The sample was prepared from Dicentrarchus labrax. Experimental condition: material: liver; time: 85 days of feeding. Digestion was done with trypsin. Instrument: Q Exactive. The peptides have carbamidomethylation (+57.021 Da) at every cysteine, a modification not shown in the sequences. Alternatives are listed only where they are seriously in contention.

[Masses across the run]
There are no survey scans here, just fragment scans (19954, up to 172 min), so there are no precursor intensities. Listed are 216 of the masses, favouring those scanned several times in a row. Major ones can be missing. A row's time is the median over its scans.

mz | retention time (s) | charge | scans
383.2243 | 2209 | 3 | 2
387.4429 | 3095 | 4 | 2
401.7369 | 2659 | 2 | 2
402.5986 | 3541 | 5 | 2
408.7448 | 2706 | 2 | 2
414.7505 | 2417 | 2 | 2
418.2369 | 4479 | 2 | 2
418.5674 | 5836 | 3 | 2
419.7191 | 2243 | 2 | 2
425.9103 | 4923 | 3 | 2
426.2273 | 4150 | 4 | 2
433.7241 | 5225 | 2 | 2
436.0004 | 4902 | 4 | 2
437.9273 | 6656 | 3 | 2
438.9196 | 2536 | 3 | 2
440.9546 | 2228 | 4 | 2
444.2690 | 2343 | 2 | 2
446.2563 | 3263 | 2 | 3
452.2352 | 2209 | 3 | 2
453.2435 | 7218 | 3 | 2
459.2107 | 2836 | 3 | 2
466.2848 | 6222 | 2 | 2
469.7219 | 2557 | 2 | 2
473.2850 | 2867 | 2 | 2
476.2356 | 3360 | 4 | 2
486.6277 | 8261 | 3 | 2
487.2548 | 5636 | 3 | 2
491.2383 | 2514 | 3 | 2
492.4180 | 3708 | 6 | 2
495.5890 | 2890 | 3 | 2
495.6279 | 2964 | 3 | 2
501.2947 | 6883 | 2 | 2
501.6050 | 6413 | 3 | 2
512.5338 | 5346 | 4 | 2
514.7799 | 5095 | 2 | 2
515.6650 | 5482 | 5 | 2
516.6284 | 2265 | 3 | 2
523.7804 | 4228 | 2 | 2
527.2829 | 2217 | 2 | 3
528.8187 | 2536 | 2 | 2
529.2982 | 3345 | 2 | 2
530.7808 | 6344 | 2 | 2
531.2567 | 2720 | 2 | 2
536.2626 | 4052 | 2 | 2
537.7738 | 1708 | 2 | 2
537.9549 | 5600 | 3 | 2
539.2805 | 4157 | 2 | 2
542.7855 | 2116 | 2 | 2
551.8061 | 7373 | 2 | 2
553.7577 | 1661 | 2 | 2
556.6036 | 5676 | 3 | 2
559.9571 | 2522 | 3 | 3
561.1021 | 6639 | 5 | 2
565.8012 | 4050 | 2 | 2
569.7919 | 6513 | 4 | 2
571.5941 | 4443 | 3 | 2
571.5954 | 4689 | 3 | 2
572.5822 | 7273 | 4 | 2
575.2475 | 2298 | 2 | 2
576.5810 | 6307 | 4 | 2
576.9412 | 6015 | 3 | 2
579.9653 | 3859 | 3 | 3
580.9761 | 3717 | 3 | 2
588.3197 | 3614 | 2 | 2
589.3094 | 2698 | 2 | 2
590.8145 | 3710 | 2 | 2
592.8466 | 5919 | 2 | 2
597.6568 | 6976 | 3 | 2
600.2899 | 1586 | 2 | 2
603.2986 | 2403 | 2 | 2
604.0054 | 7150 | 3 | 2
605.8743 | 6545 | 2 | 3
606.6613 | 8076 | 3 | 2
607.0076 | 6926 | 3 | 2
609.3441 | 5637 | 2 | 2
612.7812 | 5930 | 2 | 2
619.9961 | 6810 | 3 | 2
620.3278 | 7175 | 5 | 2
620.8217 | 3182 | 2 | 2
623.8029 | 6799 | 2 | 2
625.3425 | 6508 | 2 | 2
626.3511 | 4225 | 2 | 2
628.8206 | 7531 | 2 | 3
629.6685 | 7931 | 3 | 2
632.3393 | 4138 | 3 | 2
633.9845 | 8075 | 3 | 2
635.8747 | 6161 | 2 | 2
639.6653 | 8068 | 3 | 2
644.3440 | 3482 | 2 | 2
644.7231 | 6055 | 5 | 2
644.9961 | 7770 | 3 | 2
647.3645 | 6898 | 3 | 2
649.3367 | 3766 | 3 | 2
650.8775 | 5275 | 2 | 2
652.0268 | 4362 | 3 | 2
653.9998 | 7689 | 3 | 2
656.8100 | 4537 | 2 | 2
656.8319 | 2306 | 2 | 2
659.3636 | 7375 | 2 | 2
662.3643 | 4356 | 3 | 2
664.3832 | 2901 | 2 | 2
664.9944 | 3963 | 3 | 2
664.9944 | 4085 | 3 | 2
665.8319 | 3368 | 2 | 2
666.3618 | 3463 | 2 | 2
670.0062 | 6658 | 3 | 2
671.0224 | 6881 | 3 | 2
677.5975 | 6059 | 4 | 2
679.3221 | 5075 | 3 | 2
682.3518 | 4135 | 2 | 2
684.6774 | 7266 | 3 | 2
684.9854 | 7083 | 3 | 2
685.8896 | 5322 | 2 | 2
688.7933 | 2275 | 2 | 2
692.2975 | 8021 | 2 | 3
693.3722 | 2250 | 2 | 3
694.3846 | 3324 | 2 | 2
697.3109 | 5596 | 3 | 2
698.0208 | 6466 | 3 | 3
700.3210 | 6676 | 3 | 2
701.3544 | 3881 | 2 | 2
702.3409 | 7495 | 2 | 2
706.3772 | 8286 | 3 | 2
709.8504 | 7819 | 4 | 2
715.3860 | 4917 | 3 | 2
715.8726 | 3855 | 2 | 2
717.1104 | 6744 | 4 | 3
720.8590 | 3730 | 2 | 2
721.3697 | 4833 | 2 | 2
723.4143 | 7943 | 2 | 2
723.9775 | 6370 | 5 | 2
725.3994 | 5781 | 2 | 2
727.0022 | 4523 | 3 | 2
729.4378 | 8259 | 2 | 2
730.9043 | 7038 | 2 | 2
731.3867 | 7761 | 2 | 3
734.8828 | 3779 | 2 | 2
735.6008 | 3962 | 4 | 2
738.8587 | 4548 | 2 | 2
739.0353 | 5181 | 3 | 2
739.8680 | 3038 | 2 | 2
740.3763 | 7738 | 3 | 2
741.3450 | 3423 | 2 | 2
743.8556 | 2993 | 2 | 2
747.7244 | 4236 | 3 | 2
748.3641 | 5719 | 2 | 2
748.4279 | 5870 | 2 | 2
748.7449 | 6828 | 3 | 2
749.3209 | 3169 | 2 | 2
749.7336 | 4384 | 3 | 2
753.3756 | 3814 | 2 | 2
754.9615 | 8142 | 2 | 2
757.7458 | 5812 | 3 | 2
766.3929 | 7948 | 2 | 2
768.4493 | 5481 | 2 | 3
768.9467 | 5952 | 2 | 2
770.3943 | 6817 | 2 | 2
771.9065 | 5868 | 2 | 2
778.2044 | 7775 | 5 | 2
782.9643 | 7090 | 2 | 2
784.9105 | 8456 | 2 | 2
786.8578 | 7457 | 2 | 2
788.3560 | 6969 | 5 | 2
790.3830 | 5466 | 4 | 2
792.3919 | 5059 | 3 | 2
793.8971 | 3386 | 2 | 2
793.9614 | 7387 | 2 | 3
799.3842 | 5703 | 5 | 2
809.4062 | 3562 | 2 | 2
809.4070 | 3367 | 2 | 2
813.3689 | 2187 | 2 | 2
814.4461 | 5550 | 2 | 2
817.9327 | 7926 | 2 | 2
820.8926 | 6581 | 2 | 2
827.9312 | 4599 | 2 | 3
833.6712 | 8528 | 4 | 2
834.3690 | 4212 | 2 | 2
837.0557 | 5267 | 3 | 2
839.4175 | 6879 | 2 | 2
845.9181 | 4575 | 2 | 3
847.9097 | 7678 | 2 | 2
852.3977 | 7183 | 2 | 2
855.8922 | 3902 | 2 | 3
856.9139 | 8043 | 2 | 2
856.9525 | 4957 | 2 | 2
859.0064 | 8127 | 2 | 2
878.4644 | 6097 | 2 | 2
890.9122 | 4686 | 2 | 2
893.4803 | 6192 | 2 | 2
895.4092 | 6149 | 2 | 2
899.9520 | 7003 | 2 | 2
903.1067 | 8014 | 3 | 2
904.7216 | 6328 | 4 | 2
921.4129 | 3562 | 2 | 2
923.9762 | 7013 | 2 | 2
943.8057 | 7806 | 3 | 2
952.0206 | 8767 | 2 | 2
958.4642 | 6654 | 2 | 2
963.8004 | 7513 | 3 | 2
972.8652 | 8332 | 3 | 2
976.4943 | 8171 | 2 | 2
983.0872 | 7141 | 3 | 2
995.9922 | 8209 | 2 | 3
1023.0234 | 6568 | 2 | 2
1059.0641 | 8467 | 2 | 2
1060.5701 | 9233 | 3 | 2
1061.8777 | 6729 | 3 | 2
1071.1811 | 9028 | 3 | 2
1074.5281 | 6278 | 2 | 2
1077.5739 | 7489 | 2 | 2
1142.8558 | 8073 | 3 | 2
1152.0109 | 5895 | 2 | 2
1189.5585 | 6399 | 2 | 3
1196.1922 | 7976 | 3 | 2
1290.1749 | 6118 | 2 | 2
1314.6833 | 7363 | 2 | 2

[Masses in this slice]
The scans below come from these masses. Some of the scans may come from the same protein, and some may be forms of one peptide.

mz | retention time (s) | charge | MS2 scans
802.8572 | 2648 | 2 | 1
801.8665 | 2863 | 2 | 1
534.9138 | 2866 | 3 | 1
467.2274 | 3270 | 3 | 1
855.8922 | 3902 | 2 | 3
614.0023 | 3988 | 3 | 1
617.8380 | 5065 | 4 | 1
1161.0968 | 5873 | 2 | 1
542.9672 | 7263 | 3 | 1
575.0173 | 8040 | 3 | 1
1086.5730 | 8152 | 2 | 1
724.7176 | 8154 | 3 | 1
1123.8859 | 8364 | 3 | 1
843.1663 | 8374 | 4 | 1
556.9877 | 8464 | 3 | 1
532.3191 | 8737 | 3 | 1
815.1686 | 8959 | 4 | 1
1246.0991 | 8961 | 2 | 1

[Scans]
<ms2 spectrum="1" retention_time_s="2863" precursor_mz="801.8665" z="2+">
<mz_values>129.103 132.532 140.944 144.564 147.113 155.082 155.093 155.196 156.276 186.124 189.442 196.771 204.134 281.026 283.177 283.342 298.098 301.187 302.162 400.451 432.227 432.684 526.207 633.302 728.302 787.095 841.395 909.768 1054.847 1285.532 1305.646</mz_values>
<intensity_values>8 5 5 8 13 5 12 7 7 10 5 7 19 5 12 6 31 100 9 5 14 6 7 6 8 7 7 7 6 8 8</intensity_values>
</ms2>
Sequence: HCLDTTLENSMPGK
Match confidence: 0.99
Protein: Fatty acid synthase (A0A8P4GFA7)
Ion assignments:
147.113  y1
204.134  y2
301.187  y3
432.227  y4
633.302  y6
1305.646  y12
298.098  b2
526.207  b4
728.302  b6
841.395  b7
129.103  y1-18
186.124  y2-18
283.177  y3-18
1285.532  b11-17
155.082  internal PG

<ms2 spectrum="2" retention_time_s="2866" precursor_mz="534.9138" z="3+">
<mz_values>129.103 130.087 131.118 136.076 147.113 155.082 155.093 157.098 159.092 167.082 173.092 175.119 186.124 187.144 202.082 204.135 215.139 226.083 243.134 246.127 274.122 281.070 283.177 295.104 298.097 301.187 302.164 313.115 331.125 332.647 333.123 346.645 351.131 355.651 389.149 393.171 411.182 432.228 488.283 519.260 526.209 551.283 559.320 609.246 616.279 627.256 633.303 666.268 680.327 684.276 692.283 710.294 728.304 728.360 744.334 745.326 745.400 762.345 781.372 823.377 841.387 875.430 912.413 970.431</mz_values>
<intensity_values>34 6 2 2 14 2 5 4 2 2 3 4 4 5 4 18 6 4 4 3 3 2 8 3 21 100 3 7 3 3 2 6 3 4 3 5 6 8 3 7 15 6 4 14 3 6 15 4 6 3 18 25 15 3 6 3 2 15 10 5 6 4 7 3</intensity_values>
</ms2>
Same neutral mass as scan 1, in a different charge state and at about the same time. Recurring here: scan 1's b4, b6, b7, y1, y2, y3, y4 and y6.
Sequence: HCLDTTLENSMPGK
Match confidence: 0.99
Protein: Fatty acid synthase (A0A8P4GFA7)
Ion assignments:
147.113  y1
204.135  y2
301.187  y3
432.228  y4
519.260  y5
633.303  y6
762.345  y7
875.430  y8
298.097  b2
411.182  b3
526.209  b4
627.256  b5
728.304  b6
841.387  b7
970.431  b8
129.103  y1-18
130.087  y1-17
186.124  y2-18
283.177  y3-18
616.279  y6-17
744.334  y7-18
745.326  y7-17
393.171  b3-18
609.246  b5-18
710.294  b6-18
355.651  b6-18(2+)
823.377  b7-18
155.082  internal PG
187.144  internal TL-28
202.082  internal NS
215.139  internal TL
243.134  internal LE
246.127  internal CL-28
274.122  internal CL
313.115  internal ENS-18
331.125  internal ENS
333.123  internal NSM
389.149  internal CLD
Probable second peptide in the scan: GVMTEFQEK (2+), giving b2 157.098, y4 551.283, y5 680.327, y6 781.372, y7 912.413

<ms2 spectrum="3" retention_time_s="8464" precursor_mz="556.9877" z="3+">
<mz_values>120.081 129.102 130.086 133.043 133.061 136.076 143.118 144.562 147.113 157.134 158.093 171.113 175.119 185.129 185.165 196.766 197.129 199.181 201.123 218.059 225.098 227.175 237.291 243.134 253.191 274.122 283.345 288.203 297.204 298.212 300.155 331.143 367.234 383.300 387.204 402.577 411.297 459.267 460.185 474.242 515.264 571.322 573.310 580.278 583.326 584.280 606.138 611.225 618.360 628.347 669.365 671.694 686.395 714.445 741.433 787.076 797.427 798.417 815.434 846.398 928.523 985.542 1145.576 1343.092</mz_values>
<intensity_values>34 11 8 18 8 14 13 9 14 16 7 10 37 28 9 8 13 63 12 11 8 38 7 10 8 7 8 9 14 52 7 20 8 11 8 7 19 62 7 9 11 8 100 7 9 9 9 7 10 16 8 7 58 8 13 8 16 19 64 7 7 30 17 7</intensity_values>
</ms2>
Sequence: LLALLCGLELNGNLR
Match confidence: 0.99
Protein: Fatty acid synthase (A0A8P4GFA7)
Ion assignments:
175.119  y1
288.203  y2
459.267  y4
573.310  y5
686.395  y6
815.434  y7
928.523  y8
985.542  y9
1145.576  y10
227.175  b2
298.212  b3
411.297  b4
741.433  b7
158.093  y1-17
669.365  y6-17
797.427  y7-18
798.417  y7-17
199.181  a2
383.300  a4
143.118  internal GL-28
157.134  internal LA-28
171.113  internal GL
185.129  internal LA
218.059  internal CG
243.134  internal LE
274.122  internal LC
300.155  internal GLE
331.143  internal LCG
387.204  internal LLC
460.185  internal CGLE
133.043  Imm-C(cam)

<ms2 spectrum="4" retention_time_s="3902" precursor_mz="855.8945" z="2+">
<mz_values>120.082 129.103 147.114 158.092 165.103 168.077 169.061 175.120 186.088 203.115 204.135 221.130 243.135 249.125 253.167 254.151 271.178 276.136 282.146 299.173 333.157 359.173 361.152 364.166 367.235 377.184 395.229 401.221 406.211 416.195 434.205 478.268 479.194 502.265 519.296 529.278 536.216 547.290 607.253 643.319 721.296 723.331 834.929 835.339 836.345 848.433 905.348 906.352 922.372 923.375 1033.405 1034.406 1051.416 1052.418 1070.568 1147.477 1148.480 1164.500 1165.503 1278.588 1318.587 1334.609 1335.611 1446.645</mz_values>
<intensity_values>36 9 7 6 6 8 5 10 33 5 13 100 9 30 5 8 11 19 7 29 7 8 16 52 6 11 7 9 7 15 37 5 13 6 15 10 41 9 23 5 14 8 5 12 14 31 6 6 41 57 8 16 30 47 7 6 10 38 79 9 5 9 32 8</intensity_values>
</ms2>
Sequence: TFQGILESNNAGDCGK
Match confidence: 0.99
Protein: Fatty acid synthase (A0A8P4GFA7)
Ion assignments:
147.114  y1
204.135  y2
364.166  y3
479.194  y4
536.216  y5
607.253  y6
721.296  y7
835.339  y8
922.372  y9
1051.416  y10
1164.500  y11
1334.609  y13
249.125  b2
377.184  b3
434.205  b4
547.290  b5
129.103  y1-18
905.348  y9-17
1033.405  y10-18
1147.477  y11-17
359.173  b3-18
416.195  b4-18
529.278  b5-18
221.130  a2
406.211  a4
519.296  a5
158.092  internal QG-28
186.088  internal QG
243.135  internal LE
276.136  internal FQ
299.173  internal QGI
333.157  internal FQG
120.082  Imm-F
906.352  y9-17+i

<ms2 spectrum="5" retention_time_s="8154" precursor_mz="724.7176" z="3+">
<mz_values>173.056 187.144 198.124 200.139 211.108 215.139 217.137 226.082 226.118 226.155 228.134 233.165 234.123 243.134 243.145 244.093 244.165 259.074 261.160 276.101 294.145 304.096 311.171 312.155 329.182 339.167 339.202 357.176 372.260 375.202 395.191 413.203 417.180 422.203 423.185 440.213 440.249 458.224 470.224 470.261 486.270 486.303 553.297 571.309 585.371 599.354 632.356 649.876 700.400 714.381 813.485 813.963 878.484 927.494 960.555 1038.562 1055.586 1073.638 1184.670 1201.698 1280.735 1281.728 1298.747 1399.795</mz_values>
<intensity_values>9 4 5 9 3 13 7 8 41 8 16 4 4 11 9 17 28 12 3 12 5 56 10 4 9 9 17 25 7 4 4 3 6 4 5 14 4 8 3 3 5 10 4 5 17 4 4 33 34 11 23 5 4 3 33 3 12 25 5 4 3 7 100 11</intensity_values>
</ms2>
Sequence: DGMLENLTPQLFLDVNKPK
Match confidence: 0.99
Protein: Fatty acid synthase (A0A8P4GFA7)
Ion assignments:
244.165  y2
372.260  y3
486.303  y4
585.371  y5
700.400  y6
813.485  y7
960.555  y8
1073.638  y9
1201.698  y10
1298.747  y11
649.876  y11(2+)
1399.795  y12
813.963  y14(2+)
878.484  y15(2+)
173.056  b2
304.096  b3
417.180  b4
226.155  y2-18
1184.670  y10-17
1280.735  y11-18
1281.728  y11-17
276.101  a3
187.144  internal LT-28
198.124  internal PQ-28
200.139  internal NL-28
215.139  internal LT
226.082  internal EN-18
226.118  internal PQ
228.134  internal NL
233.165  internal LF-28
243.134  internal LE
243.145  internal NK
244.093  internal EN
261.160  internal LF
311.171  internal NLT-18
329.182  internal NLT
339.167  internal LEN-18
339.202  internal PQL
357.176  internal LEN
440.249  internal LTPQ
458.224  internal ENLT
470.261  internal LENL
486.270  internal PQLF
599.354  internal PQLFL
714.381  internal PQLFLD

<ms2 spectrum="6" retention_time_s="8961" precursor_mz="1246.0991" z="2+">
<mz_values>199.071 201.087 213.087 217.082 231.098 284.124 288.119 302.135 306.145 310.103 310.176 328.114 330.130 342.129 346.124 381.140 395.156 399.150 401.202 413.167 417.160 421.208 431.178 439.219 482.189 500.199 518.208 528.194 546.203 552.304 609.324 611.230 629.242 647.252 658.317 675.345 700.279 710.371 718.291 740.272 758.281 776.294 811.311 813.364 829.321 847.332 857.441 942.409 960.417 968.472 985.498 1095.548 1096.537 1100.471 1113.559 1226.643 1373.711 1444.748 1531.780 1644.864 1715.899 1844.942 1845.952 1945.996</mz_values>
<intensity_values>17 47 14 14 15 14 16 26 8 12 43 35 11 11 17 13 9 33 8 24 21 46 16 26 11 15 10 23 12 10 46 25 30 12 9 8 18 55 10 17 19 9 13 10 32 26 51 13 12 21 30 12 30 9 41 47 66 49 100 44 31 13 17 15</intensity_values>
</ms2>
Sequence: ESEAETEALSAFIQQFTGIEYK
Match confidence: 0.99
Protein: Fatty acid synthase (A0A8P4GFA7)
Ion assignments:
310.176  y2
439.219  y3
552.304  y4
609.324  y5
710.371  y6
857.441  y7
985.498  y8
1113.559  y9
1226.643  y10
1373.711  y11
1444.748  y12
1531.780  y13
1644.864  y14
1715.899  y15
1844.942  y16
1945.996  y17
217.082  b2
346.124  b3
417.160  b4
546.203  b5
647.252  b6
776.294  b7
847.332  b8
960.417  b9
421.208  y3-18
968.472  y8-17
1095.548  y9-18
1096.537  y9-17
199.071  b2-18
328.114  b3-18
399.150  b4-18
528.194  b5-18
629.242  b6-18
758.281  b7-18
829.321  b8-18
942.409  b9-18
1100.471  b11-18
518.208  a5
201.087  internal EA
213.087  internal ET-18
231.098  internal ET
284.124  internal AET-18
288.119  internal SEA
302.135  internal AET
306.145  internal SAF
330.130  internal EAE
401.202  internal EALS
431.178  internal EAET
1845.952  y16+i

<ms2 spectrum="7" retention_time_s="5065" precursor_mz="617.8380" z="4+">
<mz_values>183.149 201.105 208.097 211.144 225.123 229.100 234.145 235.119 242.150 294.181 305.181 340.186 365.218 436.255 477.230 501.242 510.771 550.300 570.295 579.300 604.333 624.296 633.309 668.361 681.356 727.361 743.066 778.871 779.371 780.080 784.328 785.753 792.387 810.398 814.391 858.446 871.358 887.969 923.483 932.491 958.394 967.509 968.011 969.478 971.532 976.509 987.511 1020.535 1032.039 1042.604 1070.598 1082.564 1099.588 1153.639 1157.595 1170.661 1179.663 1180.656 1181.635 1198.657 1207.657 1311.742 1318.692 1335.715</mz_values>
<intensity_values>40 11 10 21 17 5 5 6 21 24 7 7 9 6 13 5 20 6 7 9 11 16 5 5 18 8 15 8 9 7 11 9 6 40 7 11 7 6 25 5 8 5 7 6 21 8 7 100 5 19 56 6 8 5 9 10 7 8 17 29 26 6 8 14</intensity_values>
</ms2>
Sequence: IQSQERPLFLVHPIEGSTAAFK
Match confidence: 0.98
Protein: Fatty acid synthase (A0A8P4GFA7)
Ion assignments:
294.181  y2
365.218  y3
436.255  y4
681.356  y7
810.398  y8
923.483  y9
1020.535  y10
510.771  y10(2+)
1157.595  y11
579.300  y11(2+)
743.066  y20(3+)
785.753  y21(3+)
242.150  b2
1099.588  b9
550.300  b9(2+)
1311.742  b11
792.387  y8-18
570.295  y11-18(2+)
225.123  b2-17
1082.564  b9-17
235.119  internal HP
340.186  internal PIE
501.242  internal SQER
Probable second peptide in the scan: LPMPNLRDELHHSGWNACSSCFGDASK (5+), giving b2 211.144, y2 234.145, y3 305.181, y5 477.230, y6 624.296, y7 784.328, y8 871.358, y9 958.394

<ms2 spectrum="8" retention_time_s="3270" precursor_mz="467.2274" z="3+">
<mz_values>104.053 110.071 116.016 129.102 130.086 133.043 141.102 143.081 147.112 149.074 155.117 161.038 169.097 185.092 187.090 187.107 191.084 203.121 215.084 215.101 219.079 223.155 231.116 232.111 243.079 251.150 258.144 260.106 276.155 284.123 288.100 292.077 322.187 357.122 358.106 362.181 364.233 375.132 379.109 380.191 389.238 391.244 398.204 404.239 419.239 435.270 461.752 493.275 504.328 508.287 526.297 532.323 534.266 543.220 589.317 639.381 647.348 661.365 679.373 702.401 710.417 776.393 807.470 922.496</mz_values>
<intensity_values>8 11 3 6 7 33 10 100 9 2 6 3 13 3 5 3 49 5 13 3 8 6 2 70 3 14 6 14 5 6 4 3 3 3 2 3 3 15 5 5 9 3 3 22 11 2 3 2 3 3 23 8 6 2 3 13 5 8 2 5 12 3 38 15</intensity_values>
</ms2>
Sequence: SMCVDPAIHLEK
Match confidence: 0.99
Protein: Fatty acid synthase (A0A8P4GFA7)
Ion assignments:
147.112  y1
276.155  y2
389.238  y3
526.297  y4
639.381  y5
710.417  y6
807.470  y7
404.239  y7(2+)
922.496  y8
461.752  y8(2+)
219.079  b2
379.109  b3
129.102  y1-18
130.086  y1-17
258.144  y2-18
508.287  y4-18
191.084  a2
284.123  internal DPA
322.187  internal AIH
362.181  internal HLE-18
364.233  internal IHL
375.132  internal CVD
380.191  internal HLE
419.239  internal PAIH
435.270  internal AIHL
493.275  internal IHLE
532.323  internal PAIHL
661.365  internal PAIHLE
104.053  Imm-M
110.071  Imm-H
133.043  Imm-C(cam)

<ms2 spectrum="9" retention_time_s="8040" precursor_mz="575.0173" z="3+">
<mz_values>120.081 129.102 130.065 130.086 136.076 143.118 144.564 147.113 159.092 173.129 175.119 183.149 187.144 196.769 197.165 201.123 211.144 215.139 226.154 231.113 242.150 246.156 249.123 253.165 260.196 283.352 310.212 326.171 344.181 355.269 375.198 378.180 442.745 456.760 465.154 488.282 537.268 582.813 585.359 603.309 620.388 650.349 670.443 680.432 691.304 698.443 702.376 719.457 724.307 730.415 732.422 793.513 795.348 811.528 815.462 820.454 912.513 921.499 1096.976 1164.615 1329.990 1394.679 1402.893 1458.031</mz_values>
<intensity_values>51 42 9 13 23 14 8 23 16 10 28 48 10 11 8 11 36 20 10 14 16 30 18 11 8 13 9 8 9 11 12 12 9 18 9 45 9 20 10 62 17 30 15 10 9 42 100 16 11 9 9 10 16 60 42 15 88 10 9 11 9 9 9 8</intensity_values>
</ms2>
Sequence: KLLETLLPLVDLEAR
Match confidence: 0.99
Protein: Fatty acid synthase (A0A8P4GFA7)
Ion assignments:
175.119  y1
246.156  y2
375.198  y3
488.282  y4
603.309  y5
702.376  y6
815.462  y7
912.513  y8
456.760  y8(2+)
355.269  b3
585.359  b5
698.443  b6
811.528  b7
732.422  y13-18(2+)
680.432  b6-18
793.513  b7-18
183.149  internal LP-28
187.144  internal TL-28
211.144  internal LP
215.139  internal TL
310.212  internal PLV
326.171  internal LET-18
344.181  internal LET

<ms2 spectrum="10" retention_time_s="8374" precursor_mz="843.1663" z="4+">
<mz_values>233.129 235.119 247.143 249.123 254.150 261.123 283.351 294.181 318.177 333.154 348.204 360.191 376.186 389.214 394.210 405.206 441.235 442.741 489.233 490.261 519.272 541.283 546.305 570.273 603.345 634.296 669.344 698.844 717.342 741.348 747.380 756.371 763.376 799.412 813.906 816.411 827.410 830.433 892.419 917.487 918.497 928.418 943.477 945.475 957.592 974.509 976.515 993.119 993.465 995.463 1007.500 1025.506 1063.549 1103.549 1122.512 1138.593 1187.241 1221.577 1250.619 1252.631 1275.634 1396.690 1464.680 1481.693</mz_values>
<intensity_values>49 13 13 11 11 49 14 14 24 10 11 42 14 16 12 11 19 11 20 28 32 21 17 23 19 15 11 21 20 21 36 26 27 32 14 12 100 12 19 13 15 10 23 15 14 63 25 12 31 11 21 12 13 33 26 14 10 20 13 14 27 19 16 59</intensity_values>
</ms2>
Sequence: RQQQQSAPTLEEFVFVPYVETECLTANGK
Match confidence: 0.99
Protein: Fatty acid synthase (A0A8P4GFA7)
Ion assignments:
318.177  y3
389.214  y4
490.261  y5
603.345  y6
763.376  y7
892.419  y8
993.465  y9
1122.512  y10
1221.577  y11
1481.693  y13
741.348  y13(2+)
541.283  b4
669.344  b5
756.371  b6
827.410  b7
1025.506  b9
1138.593  b10
1396.690  b12
698.844  b12(2+)
405.206  b7-18(2+)
1007.500  b9-18
1250.619  b11-17
799.412  a7
233.129  internal PY-28
247.143  internal FV
261.123  internal PY
360.191  internal VPY
376.186  internal EFV
394.210  internal FVF
441.235  internal PTLE
489.233  internal PYVE
570.273  internal PTLEE
717.342  internal PTLEEF
Probable second peptide in the scan: HPIPTPWNFGQFEGGILDACLR (3+), giving b2 235.119, b3 348.204, y4 519.272, b5 546.305, y5 634.296, y6 747.380, y8 917.487, b8 943.477, y9 974.509, y10 1103.549

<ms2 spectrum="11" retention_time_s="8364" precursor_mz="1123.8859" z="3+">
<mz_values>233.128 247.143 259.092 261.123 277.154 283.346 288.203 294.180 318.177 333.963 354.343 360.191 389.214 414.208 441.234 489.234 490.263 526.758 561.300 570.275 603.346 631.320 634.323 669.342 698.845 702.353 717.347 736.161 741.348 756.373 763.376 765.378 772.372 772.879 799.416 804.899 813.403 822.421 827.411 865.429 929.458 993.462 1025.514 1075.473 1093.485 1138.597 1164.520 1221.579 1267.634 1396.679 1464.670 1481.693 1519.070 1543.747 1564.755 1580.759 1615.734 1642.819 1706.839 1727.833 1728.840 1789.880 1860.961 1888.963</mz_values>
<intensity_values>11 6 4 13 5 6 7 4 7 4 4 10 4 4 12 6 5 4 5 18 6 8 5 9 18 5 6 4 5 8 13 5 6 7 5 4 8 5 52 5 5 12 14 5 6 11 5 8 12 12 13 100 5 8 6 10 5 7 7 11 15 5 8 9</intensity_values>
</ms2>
Same neutral mass as scan 10, in a different charge state and at about the same time. Recurring here: scan 10's y4, y5, y6, y7, y9, y11, y13 and y13(2+).
Sequence: RQQQQSAPTLEEFVFVPYVETECLTANGK
Match confidence: 0.99
Protein: Fatty acid synthase (A0A8P4GFA7)
Ion assignments:
318.177  y3
389.214  y4
490.263  y5
603.346  y6
763.376  y7
993.462  y9
1221.579  y11
1481.693  y13
741.348  y13(2+)
1580.759  y14
1727.833  y15
669.342  b5
756.373  b6
827.411  b7
414.208  b7(2+)
1025.514  b9
1138.597  b10
1267.634  b11
634.323  b11(2+)
1396.679  b12
698.845  b12(2+)
1543.747  b13
772.372  b13(2+)
1642.819  b14
1789.880  b15
1888.963  b16
1464.670  y13-17
813.403  b14-17(2+)
799.416  a7
1860.961  a16
233.128  internal PY-28
247.143  internal FV
259.092  internal EE
261.123  internal PY
360.191  internal VPY
441.234  internal PTLE
489.234  internal PYVE
570.275  internal PTLEE
717.347  internal PTLEEF
772.879  b13(2+)+i
1728.840  y15+i

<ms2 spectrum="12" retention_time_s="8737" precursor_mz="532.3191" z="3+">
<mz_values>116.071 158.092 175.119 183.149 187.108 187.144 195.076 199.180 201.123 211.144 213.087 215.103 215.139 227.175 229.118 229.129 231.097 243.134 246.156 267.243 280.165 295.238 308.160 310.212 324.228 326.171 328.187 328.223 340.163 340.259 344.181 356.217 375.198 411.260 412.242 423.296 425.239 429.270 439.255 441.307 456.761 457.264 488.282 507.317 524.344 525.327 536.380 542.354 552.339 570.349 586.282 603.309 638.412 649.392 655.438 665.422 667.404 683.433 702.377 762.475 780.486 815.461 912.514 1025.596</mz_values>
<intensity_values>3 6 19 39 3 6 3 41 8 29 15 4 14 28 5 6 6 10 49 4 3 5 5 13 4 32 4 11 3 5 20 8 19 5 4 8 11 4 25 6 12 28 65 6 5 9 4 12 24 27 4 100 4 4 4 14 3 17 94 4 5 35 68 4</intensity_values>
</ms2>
Compared with scan 9, the neutral mass is about 128.09 Da lighter. Recurring here: scan 9's y2, y3, y4, y5, y6, y7, y8 and y8(2+). Shifted by that mass: scan 9's b3 to 227.175 (b2 here), b5 to 457.264 (b4 here), b6 to 570.349 (b5 here), b7 to 683.433 (b6 here).
Sequence: LLETLLPLVDLEAR
Match confidence: 0.99
Protein: Fatty acid synthase (A0A8P4GFA7)
Ion assignments:
175.119  y1
246.156  y2
375.198  y3
488.282  y4
603.309  y5
702.377  y6
815.461  y7
912.514  y8
456.761  y8(2+)
1025.596  y9
227.175  b2
356.217  b3
457.264  b4
570.349  b5
683.433  b6
780.486  b7
158.092  y1-17
229.129  y2-17
586.282  y5-17
439.255  b4-18
552.339  b5-18
665.422  b6-18
762.475  b7-18
199.180  a2
328.223  a3
429.270  a4
542.354  a5
655.438  a6
183.149  internal LP-28
187.108  internal VD-28
187.144  internal TL-28
201.123  internal DL-28
211.144  internal LP
213.087  internal ET-18
215.103  internal VD
215.139  internal TL
229.118  internal DL
231.097  internal ET
243.134  internal LE
310.212  internal PLV
324.228  internal LLP
326.171  internal LET-18
328.187  internal LVD
344.181  internal LET
423.296  internal LPLV
425.239  internal PLVD

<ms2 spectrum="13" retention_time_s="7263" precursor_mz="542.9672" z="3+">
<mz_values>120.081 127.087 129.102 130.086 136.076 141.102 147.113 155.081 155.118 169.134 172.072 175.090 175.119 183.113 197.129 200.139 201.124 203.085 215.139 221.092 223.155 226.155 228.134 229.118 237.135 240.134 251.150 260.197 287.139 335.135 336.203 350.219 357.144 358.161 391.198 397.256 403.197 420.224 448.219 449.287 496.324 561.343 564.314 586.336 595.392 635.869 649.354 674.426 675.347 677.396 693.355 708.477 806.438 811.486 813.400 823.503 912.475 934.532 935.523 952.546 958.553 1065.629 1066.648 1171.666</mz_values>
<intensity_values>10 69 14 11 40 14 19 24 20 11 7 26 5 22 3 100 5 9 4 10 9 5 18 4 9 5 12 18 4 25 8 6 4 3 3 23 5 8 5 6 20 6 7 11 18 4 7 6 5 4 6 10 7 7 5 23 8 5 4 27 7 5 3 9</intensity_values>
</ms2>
Sequence: AMGPVGGVFHLAMVLK
Match confidence: 0.99
Protein: Fatty acid synthase (A0A8P4GFA7)
Ion assignments:
147.113  y1
260.197  y2
561.343  y5
674.426  y6
811.486  y7
958.553  y8
1171.666  y11
586.336  y11(2+)
635.869  y12(2+)
203.085  b2
129.102  y1-18
130.086  y1-17
675.347  b14-18(2+)
175.090  a2
120.081  Imm-F

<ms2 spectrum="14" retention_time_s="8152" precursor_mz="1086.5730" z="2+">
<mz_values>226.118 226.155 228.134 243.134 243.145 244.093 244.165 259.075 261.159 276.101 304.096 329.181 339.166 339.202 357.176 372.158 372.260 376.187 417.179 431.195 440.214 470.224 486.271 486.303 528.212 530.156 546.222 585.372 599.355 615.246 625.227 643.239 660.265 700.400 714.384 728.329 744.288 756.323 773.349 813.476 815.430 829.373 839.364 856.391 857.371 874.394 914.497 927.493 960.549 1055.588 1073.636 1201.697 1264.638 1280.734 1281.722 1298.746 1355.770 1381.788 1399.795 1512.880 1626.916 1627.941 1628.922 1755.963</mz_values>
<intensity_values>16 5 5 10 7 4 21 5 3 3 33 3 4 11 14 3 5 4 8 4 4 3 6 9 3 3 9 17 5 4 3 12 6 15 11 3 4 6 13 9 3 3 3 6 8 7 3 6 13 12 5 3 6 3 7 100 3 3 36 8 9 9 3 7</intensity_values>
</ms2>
Same neutral mass as scan 5, at another charge and at about the same time. The peaks in common include that scan's y5, y6, y7, y8, y9, y10, y11 and y12.
Sequence: DGMLENLTPQLFLDVNKPK
Match confidence: 0.99
Protein: Fatty acid synthase (A0A8P4GFA7)
Ion assignments:
244.165  y2
372.260  y3
486.303  y4
585.372  y5
700.400  y6
813.476  y7
960.549  y8
1073.636  y9
1201.697  y10
1298.746  y11
1399.795  y12
1512.880  y13
1626.916  y14
1755.963  y15
304.096  b3
417.179  b4
546.222  b5
660.265  b6
773.349  b7
874.394  b8
226.155  y2-18
1280.734  y11-18
1281.722  y11-17
1381.788  y12-18
528.212  b5-18
643.239  b6-17
756.323  b7-17
856.391  b8-18
857.371  b8-17
276.101  a3
226.118  internal PQ
228.134  internal NL
243.134  internal LE
243.145  internal NK
244.093  internal EN
261.159  internal LF
329.181  internal NLT
339.166  internal LEN-18
339.202  internal PQL
357.176  internal LEN
376.187  internal FLD
431.195  internal GMLE
486.271  internal PQLF
599.355  internal PQLFL
714.384  internal PQLFLD

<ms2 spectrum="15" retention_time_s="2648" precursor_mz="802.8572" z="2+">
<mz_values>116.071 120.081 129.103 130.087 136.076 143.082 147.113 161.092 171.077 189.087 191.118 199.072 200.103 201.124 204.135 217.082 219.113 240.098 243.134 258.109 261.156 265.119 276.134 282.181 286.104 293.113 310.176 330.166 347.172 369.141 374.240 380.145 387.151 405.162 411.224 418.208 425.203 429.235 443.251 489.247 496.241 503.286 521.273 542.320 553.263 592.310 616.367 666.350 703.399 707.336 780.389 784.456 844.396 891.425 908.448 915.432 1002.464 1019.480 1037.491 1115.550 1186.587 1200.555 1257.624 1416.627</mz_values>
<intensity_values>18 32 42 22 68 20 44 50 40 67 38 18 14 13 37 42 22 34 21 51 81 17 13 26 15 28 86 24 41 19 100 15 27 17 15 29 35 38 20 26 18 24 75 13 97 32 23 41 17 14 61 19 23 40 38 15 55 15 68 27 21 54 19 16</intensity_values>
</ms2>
Sequence: TSSEYEQNLGADYK
Match confidence: 0.99
Protein: Fatty acid synthase (A0A8P4GFA7)
Ion assignments:
147.113  y1
310.176  y2
425.203  y3
496.241  y4
553.263  y5
666.350  y6
780.389  y7
908.448  y8
1037.491  y9
1200.555  y10
1416.627  y12
189.087  b2
405.162  b4
129.103  y1-18
130.087  y1-17
891.425  y8-17
1019.480  y9-18
171.077  b2-18
258.109  b3-18
387.151  b4-18
161.092  a2
199.072  internal SE-18
217.082  internal SE
265.119  internal EY-28
293.113  internal EY
380.145  internal SEY
136.076  Imm-Y

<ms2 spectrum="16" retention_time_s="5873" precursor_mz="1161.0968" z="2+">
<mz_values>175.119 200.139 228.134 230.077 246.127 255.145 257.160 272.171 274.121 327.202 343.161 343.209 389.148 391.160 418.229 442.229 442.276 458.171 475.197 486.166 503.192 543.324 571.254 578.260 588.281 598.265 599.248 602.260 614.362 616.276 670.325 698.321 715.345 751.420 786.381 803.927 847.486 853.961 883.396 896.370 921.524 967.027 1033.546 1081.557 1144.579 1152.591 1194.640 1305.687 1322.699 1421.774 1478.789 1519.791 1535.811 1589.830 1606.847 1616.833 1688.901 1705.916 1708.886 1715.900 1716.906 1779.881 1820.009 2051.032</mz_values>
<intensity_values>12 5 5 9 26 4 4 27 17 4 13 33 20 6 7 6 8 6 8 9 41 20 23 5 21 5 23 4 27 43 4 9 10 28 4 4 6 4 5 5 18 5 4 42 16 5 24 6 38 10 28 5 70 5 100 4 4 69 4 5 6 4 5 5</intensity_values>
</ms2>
Sequence: CLDNIVAGGVQICGLHATVAPR
Match confidence: 0.99
Protein: Fatty acid synthase (A0A8P4GFA7)
Ion assignments:
175.119  y1
272.171  y2
343.209  y3
442.276  y4
543.324  y5
614.362  y6
751.420  y7
921.524  y9
1081.557  y10
1194.640  y11
1322.699  y12
1421.774  y13
1478.789  y14
1535.811  y15
1606.847  y16
803.927  y16(2+)
1705.916  y17
967.027  y19(2+)
274.121  b2
389.148  b3
503.192  b4
616.276  b5
715.345  b6
786.381  b7
255.145  y2-17
847.486  y8-17
1589.830  y16-17
1688.901  y17-17
486.166  b4-17
598.265  b5-18
599.248  b5-17
698.321  b6-17
883.396  b9-17
246.127  a2
475.197  a4
588.281  a5
1152.591  prec-17(2+)
200.139  internal NI-28
228.134  internal NI
230.077  internal DN
327.202  internal NIV
343.161  internal LDN
442.229  internal DNIV

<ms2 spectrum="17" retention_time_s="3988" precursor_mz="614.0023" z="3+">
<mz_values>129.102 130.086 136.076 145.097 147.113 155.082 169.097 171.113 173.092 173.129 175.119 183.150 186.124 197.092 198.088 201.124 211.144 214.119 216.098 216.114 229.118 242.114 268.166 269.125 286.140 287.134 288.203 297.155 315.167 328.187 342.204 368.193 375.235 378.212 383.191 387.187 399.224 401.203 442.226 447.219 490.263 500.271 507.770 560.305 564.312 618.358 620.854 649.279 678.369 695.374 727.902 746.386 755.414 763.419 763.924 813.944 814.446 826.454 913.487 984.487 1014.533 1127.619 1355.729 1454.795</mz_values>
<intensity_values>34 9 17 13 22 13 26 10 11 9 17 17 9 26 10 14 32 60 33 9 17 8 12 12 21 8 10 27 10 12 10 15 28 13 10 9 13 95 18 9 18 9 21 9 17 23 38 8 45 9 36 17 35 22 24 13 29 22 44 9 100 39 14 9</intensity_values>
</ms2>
Sequence: VNTAVDLITSAHKDISR
Match confidence: 0.99
Protein: Fatty acid synthase (A0A8P4GFA7)
Ion assignments:
175.119  y1
375.235  y3
490.263  y4
618.358  y5
755.414  y6
378.212  y6(2+)
913.487  y8
507.770  y9(2+)
1127.619  y10
564.312  y10(2+)
620.854  y11(2+)
1355.729  y12
678.369  y12(2+)
1454.795  y13
727.902  y13(2+)
763.419  y14(2+)
813.944  y15(2+)
214.119  b2
315.167  b3
197.092  b2-17
297.155  b3-18
368.193  b4-18
695.374  b7-18
186.124  a2
145.097  internal TA-28
155.082  internal TA-18
171.113  internal AV
173.092  internal TA
173.129  internal IS-28
198.088  internal NT-18
201.124  internal IS
216.098  internal NT
229.118  internal DL
269.125  internal NTA-18
286.140  internal AVD
287.134  internal NTA
328.187  internal VDL
342.204  internal DLI
387.187  internal TAVD
399.224  internal AVDL
763.924  y14(2+)+i

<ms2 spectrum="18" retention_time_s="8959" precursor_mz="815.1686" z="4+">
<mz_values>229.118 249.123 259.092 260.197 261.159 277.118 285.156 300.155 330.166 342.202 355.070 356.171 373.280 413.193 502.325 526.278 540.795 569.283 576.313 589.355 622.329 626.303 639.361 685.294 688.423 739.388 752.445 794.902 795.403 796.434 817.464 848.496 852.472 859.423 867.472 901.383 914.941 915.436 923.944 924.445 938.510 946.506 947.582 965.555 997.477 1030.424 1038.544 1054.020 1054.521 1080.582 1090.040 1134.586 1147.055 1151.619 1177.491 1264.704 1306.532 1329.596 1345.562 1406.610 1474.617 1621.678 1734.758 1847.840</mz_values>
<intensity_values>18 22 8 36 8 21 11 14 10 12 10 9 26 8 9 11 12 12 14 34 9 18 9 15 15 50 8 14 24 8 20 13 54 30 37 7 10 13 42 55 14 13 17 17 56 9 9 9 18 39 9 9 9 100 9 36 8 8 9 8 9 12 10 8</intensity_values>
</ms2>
Sequence: NVAFHGILLDALFEEGNREWEEVSELLK
Match confidence: 0.99
Protein: Fatty acid synthase (A0A8P4GFA7)
Ion assignments:
260.197  y2
373.280  y3
502.325  y4
589.355  y5
688.423  y6
817.464  y7
946.506  y8
794.902  y13(2+)
859.423  y14(2+)
923.944  y15(2+)
997.477  y16(2+)
1054.020  y17(2+)
1147.055  y19(2+)
285.156  b3
569.283  b5
626.303  b6
739.388  b7
852.472  b8
965.555  b9
1080.582  b10
540.795  b10(2+)
1151.619  b11
576.313  b11(2+)
1264.704  b12
914.941  y15-18(2+)
915.436  y15-17(2+)
1134.586  b11-17
1054.521  b19-18(2+)
229.118  internal LD
249.123  internal FE-28
259.092  internal EE
261.159  internal LF
277.118  internal FE
300.155  internal LDA
330.166  internal SEL
342.202  internal LLD
356.171  internal AFH
413.193  internal AFHG
795.403  y13(2+)+i
924.445  y15(2+)+i

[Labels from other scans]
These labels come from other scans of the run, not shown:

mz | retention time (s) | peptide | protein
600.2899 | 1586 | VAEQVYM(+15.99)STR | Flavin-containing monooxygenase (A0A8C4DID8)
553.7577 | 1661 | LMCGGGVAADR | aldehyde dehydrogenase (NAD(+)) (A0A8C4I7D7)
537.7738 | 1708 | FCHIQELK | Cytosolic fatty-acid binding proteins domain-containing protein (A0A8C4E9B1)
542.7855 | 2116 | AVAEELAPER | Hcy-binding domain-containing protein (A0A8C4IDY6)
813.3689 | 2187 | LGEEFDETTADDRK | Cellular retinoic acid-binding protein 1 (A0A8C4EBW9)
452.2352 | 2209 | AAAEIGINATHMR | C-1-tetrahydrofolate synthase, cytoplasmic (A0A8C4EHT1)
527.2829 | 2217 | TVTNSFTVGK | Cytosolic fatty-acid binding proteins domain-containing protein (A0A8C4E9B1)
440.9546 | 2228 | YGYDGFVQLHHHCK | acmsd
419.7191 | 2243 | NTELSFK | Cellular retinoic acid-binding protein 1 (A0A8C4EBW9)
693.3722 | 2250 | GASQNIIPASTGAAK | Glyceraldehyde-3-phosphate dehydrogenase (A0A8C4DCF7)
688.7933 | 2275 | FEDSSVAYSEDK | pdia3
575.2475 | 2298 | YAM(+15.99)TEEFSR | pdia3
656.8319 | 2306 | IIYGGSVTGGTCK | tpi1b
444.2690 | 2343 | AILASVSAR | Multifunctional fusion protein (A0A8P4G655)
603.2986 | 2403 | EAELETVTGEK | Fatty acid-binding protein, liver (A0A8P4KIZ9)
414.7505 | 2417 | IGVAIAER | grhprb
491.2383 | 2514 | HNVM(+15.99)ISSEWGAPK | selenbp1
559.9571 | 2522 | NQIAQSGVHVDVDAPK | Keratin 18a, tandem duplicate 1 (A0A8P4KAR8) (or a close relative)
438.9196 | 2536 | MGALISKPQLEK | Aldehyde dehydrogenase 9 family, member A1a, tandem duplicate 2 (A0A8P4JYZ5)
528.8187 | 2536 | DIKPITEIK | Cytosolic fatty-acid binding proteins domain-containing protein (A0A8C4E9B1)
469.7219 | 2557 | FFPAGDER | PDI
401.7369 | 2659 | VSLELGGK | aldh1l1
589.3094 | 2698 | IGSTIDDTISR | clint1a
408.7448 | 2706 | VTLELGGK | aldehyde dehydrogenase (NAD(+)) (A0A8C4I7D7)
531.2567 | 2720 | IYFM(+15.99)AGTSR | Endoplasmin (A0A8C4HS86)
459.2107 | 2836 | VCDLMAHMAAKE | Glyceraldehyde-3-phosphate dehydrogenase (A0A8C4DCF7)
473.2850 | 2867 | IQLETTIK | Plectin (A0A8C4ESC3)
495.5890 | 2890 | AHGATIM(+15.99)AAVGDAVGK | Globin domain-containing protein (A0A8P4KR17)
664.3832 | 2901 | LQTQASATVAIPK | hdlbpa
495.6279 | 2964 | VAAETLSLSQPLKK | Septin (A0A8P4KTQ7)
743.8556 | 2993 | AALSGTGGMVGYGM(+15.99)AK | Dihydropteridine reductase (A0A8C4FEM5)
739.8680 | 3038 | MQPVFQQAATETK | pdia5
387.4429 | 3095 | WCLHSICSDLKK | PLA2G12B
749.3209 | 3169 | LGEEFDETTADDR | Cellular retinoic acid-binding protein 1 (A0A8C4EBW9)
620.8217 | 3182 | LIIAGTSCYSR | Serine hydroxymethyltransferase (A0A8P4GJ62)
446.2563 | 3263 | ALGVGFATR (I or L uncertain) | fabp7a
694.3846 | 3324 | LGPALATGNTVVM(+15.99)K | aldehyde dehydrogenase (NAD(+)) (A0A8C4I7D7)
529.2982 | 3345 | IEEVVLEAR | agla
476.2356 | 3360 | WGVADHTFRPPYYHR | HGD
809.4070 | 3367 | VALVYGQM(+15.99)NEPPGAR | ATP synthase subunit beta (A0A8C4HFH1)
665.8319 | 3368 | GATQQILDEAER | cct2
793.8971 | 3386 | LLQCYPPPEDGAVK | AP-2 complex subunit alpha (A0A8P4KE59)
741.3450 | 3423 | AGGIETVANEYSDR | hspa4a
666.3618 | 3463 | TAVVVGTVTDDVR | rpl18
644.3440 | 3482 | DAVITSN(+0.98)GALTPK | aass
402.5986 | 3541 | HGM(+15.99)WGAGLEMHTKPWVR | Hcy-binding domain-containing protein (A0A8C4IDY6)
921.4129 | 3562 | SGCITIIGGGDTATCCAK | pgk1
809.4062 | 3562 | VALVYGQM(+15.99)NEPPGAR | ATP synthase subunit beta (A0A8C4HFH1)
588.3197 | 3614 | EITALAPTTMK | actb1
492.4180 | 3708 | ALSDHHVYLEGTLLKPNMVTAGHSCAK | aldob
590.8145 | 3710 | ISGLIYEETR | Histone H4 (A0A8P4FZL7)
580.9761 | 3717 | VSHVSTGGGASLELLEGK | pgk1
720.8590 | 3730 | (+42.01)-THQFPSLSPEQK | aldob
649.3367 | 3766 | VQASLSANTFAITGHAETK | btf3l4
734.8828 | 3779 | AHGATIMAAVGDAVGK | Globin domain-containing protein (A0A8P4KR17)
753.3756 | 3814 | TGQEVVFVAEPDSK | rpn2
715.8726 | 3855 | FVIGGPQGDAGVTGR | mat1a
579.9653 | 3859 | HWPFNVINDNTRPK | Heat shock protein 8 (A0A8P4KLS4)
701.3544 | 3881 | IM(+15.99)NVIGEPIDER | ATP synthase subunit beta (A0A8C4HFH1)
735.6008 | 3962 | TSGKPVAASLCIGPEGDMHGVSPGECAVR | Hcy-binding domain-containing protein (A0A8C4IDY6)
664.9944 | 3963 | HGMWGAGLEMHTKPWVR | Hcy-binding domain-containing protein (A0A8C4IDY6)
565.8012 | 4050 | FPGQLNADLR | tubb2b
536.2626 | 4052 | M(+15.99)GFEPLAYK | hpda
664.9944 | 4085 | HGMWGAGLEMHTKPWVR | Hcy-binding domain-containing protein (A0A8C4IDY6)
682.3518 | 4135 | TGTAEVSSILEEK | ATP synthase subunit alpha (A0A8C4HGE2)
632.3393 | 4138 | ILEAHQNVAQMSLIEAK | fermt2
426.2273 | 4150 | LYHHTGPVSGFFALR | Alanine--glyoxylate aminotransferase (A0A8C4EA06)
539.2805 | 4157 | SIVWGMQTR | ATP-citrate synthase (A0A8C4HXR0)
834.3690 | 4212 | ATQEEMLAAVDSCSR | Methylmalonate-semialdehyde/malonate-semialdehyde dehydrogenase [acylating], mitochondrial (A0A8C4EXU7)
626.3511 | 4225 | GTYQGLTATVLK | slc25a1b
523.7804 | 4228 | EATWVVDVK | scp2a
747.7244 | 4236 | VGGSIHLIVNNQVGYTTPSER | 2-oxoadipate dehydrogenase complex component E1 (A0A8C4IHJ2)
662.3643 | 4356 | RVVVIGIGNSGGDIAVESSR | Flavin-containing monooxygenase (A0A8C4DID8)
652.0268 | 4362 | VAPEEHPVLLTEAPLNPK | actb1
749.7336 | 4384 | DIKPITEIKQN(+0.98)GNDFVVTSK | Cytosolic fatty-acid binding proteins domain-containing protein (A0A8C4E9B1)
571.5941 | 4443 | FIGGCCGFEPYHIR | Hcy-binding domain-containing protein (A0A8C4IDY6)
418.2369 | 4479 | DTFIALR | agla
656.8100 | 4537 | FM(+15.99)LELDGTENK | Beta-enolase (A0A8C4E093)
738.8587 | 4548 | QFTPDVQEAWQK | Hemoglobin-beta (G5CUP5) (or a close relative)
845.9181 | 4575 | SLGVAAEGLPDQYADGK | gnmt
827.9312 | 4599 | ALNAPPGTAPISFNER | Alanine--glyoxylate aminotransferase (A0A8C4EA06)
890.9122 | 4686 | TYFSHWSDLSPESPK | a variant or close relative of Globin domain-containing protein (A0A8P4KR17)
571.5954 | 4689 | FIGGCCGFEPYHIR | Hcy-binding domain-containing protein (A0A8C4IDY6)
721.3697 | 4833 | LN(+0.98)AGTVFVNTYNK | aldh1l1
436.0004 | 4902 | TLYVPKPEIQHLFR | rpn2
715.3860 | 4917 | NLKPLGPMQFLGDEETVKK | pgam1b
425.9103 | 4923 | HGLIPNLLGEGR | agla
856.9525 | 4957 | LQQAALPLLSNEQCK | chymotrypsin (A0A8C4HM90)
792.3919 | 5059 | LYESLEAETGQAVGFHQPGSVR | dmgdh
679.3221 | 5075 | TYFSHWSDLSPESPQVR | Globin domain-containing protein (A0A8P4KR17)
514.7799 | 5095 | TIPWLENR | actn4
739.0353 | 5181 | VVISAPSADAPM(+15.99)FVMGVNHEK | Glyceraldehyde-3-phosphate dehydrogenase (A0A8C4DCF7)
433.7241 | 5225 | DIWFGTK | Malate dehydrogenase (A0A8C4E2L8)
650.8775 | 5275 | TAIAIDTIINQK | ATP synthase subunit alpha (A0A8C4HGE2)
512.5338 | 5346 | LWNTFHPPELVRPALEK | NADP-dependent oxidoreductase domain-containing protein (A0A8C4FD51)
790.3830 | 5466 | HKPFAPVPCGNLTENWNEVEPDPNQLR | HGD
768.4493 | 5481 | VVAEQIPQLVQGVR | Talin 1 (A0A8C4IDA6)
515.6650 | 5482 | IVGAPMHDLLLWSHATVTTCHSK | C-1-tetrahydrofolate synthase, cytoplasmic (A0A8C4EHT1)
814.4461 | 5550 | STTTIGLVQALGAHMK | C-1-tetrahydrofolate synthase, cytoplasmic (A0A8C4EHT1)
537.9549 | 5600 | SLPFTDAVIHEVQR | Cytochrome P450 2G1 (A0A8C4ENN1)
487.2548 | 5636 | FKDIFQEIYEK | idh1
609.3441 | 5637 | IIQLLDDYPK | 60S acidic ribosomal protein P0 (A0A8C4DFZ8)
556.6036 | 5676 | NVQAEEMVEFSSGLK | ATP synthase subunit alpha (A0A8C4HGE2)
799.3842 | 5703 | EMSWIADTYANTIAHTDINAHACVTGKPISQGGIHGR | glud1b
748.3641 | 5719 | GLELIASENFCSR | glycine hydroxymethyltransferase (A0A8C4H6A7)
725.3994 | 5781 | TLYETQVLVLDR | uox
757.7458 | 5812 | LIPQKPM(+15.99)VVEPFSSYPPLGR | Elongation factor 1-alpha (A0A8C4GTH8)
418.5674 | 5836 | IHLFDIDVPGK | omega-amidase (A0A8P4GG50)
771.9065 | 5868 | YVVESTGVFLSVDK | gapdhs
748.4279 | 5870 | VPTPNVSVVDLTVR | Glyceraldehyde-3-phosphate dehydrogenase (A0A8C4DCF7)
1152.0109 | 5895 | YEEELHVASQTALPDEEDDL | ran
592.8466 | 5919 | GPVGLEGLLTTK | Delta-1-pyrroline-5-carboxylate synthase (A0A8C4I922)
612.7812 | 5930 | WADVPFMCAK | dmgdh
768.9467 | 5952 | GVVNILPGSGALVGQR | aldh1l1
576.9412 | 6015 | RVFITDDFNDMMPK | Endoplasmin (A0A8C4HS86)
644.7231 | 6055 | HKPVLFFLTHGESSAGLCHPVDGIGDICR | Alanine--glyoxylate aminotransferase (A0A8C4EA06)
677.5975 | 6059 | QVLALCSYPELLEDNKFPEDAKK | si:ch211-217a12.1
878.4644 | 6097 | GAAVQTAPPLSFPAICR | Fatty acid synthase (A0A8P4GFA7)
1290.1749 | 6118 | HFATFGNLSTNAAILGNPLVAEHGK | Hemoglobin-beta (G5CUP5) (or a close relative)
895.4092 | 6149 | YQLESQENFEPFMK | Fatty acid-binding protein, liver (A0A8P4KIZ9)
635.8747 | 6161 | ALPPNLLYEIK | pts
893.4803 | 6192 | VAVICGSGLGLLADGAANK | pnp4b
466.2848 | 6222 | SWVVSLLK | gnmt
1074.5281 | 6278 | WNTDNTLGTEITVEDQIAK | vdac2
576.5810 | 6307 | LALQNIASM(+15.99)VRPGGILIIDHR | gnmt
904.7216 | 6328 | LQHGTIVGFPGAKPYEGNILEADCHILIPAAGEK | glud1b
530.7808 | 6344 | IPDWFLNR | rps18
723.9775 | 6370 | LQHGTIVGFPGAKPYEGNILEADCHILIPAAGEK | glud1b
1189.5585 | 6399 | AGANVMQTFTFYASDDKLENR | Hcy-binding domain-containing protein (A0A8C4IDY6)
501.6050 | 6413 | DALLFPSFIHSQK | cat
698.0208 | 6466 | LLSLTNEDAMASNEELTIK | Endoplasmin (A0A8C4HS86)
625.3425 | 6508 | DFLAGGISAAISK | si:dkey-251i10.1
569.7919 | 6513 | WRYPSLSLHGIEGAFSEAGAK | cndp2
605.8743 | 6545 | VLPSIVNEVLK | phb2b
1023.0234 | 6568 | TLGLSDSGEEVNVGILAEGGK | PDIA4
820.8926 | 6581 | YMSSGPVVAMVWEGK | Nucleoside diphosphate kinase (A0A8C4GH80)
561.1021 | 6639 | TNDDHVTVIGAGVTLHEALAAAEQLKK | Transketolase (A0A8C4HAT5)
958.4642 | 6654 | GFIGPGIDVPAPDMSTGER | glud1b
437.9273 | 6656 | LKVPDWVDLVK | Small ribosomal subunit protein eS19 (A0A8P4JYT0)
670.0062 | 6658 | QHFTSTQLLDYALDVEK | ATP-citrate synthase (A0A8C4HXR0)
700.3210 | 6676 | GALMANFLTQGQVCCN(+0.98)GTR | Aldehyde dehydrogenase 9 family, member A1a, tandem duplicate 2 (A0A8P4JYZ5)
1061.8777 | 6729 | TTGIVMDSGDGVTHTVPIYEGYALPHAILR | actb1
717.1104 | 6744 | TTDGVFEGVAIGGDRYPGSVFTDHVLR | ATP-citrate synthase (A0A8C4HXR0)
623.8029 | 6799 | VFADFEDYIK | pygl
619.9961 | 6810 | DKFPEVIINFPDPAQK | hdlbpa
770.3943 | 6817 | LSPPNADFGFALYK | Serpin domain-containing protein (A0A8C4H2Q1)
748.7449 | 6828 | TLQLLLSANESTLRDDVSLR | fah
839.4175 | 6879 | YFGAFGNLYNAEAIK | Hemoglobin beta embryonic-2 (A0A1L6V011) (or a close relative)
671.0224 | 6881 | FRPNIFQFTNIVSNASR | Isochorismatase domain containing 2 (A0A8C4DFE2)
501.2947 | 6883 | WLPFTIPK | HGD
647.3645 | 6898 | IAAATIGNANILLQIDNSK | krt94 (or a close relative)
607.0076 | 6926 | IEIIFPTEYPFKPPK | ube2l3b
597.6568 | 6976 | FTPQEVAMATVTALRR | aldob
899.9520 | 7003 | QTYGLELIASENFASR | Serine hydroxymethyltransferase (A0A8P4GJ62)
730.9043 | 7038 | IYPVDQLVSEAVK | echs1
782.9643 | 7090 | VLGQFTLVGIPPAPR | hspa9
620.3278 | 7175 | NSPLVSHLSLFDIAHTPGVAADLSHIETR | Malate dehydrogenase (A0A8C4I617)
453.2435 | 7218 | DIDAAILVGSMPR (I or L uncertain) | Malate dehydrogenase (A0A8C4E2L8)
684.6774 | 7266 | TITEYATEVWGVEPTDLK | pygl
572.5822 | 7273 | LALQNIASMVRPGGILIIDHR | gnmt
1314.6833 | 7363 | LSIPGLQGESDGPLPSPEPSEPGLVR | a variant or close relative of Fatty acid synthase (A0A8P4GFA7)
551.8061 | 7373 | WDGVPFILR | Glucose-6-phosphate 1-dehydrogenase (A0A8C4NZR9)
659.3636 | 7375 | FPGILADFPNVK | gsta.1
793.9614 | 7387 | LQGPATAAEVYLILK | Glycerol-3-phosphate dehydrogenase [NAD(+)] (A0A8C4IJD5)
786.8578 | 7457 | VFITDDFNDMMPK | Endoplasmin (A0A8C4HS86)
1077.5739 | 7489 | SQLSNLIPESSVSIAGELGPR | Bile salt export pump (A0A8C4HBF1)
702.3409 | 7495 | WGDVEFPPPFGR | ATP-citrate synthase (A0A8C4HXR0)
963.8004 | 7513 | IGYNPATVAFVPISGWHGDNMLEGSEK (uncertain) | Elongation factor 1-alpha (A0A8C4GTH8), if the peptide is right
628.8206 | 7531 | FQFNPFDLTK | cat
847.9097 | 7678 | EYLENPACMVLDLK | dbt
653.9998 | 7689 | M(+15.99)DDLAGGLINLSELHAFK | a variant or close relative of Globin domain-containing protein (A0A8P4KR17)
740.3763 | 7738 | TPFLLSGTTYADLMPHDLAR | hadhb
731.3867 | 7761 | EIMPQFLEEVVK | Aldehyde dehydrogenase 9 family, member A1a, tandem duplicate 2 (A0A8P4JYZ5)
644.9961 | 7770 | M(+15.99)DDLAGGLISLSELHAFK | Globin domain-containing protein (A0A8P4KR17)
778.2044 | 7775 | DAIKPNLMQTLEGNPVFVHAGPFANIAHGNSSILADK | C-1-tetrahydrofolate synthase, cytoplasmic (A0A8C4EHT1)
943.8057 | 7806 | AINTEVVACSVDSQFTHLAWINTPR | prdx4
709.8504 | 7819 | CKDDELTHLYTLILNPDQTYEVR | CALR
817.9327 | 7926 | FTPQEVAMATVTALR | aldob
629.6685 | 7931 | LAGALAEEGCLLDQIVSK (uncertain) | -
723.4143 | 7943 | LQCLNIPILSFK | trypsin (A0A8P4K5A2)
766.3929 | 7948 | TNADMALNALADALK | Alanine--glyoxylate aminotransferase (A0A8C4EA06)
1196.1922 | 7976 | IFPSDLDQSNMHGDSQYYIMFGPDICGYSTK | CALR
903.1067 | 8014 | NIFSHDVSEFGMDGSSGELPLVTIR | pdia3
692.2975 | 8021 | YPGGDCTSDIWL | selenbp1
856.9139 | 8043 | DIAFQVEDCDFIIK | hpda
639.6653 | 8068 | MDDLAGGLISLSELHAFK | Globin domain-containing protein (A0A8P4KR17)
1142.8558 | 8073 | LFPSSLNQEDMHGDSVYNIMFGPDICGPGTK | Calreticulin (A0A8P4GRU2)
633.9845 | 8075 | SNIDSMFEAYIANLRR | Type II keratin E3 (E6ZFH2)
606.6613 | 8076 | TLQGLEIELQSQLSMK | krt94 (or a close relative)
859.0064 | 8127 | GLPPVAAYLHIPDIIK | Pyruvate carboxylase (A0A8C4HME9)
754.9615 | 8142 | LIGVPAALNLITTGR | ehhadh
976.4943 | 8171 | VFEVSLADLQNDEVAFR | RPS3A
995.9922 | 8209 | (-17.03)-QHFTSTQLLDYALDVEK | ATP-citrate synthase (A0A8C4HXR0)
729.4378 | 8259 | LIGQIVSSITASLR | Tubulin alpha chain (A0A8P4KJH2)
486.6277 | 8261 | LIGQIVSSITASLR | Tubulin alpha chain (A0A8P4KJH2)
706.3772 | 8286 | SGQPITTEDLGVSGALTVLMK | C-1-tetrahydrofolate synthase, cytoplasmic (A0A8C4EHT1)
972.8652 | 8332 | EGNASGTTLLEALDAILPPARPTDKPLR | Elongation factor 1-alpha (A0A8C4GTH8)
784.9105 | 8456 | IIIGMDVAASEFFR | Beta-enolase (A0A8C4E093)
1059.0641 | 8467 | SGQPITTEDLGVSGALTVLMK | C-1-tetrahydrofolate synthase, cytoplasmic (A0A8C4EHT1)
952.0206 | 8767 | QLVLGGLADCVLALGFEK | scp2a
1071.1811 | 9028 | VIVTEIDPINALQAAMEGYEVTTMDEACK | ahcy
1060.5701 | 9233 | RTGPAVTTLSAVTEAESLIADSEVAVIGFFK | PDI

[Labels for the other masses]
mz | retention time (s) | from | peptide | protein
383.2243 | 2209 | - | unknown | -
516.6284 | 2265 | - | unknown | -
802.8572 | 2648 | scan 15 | TSSEYEQNLGADYK | Fatty acid synthase (A0A8P4GFA7)
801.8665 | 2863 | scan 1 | HCLDTTLENSMPGK | Fatty acid synthase (A0A8P4GFA7)
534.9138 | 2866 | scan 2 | HCLDTTLENSMPGK | Fatty acid synthase (A0A8P4GFA7)
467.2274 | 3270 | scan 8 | SMCVDPAIHLEK | Fatty acid synthase (A0A8P4GFA7)
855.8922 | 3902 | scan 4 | TFQGILESNNAGDCGK | Fatty acid synthase (A0A8P4GFA7)
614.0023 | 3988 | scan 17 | VNTAVDLITSAHKDISR | Fatty acid synthase (A0A8P4GFA7)
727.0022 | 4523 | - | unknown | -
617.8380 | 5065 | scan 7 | IQSQERPLFLVHPIEGSTAAFK | Fatty acid synthase (A0A8P4GFA7)
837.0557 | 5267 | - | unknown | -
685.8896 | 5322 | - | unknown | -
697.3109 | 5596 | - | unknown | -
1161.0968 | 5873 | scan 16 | CLDNIVAGGVQICGLHATVAPR | Fatty acid synthase (A0A8P4GFA7)
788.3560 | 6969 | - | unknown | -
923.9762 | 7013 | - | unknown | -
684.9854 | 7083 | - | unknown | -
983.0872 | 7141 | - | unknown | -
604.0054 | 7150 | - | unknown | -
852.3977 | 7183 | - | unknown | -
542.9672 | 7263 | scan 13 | AMGPVGGVFHLAMVLK | Fatty acid synthase (A0A8P4GFA7)
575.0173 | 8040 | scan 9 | KLLETLLPLVDLEAR | Fatty acid synthase (A0A8P4GFA7)
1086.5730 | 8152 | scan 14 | DGMLENLTPQLFLDVNKPK | Fatty acid synthase (A0A8P4GFA7)
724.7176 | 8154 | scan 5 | DGMLENLTPQLFLDVNKPK | Fatty acid synthase (A0A8P4GFA7)
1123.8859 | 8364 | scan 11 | RQQQQSAPTLEEFVFVPYVETECLTANGK | Fatty acid synthase (A0A8P4GFA7)
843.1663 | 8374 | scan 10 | RQQQQSAPTLEEFVFVPYVETECLTANGK | Fatty acid synthase (A0A8P4GFA7)
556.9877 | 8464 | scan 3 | LLALLCGLELNGNLR | Fatty acid synthase (A0A8P4GFA7)
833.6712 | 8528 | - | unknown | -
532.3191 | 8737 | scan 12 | LLETLLPLVDLEAR | Fatty acid synthase (A0A8P4GFA7)
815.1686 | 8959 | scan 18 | NVAFHGILLDALFEEGNREWEEVSELLK | Fatty acid synthase (A0A8P4GFA7)
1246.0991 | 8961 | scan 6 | ESEAETEALSAFIQQFTGIEYK | Fatty acid synthase (A0A8P4GFA7)

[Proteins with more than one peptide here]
- Scans 1, 2, 3, 4, 5, 6, 7, 8, 9, 10, 11, 12, 13, 14, 15, 16, 17 and 18: 15 peptides of Fatty acid synthase (A0A8P4GFA7). These scans cover residues 1008-1023, 1058-1069, 1087-1137, 1189-1203, 1234-1247, 1798-1825, 1971-2005, 2246-2267, 2366-2419 and 2456-2469 of its 2517 residues.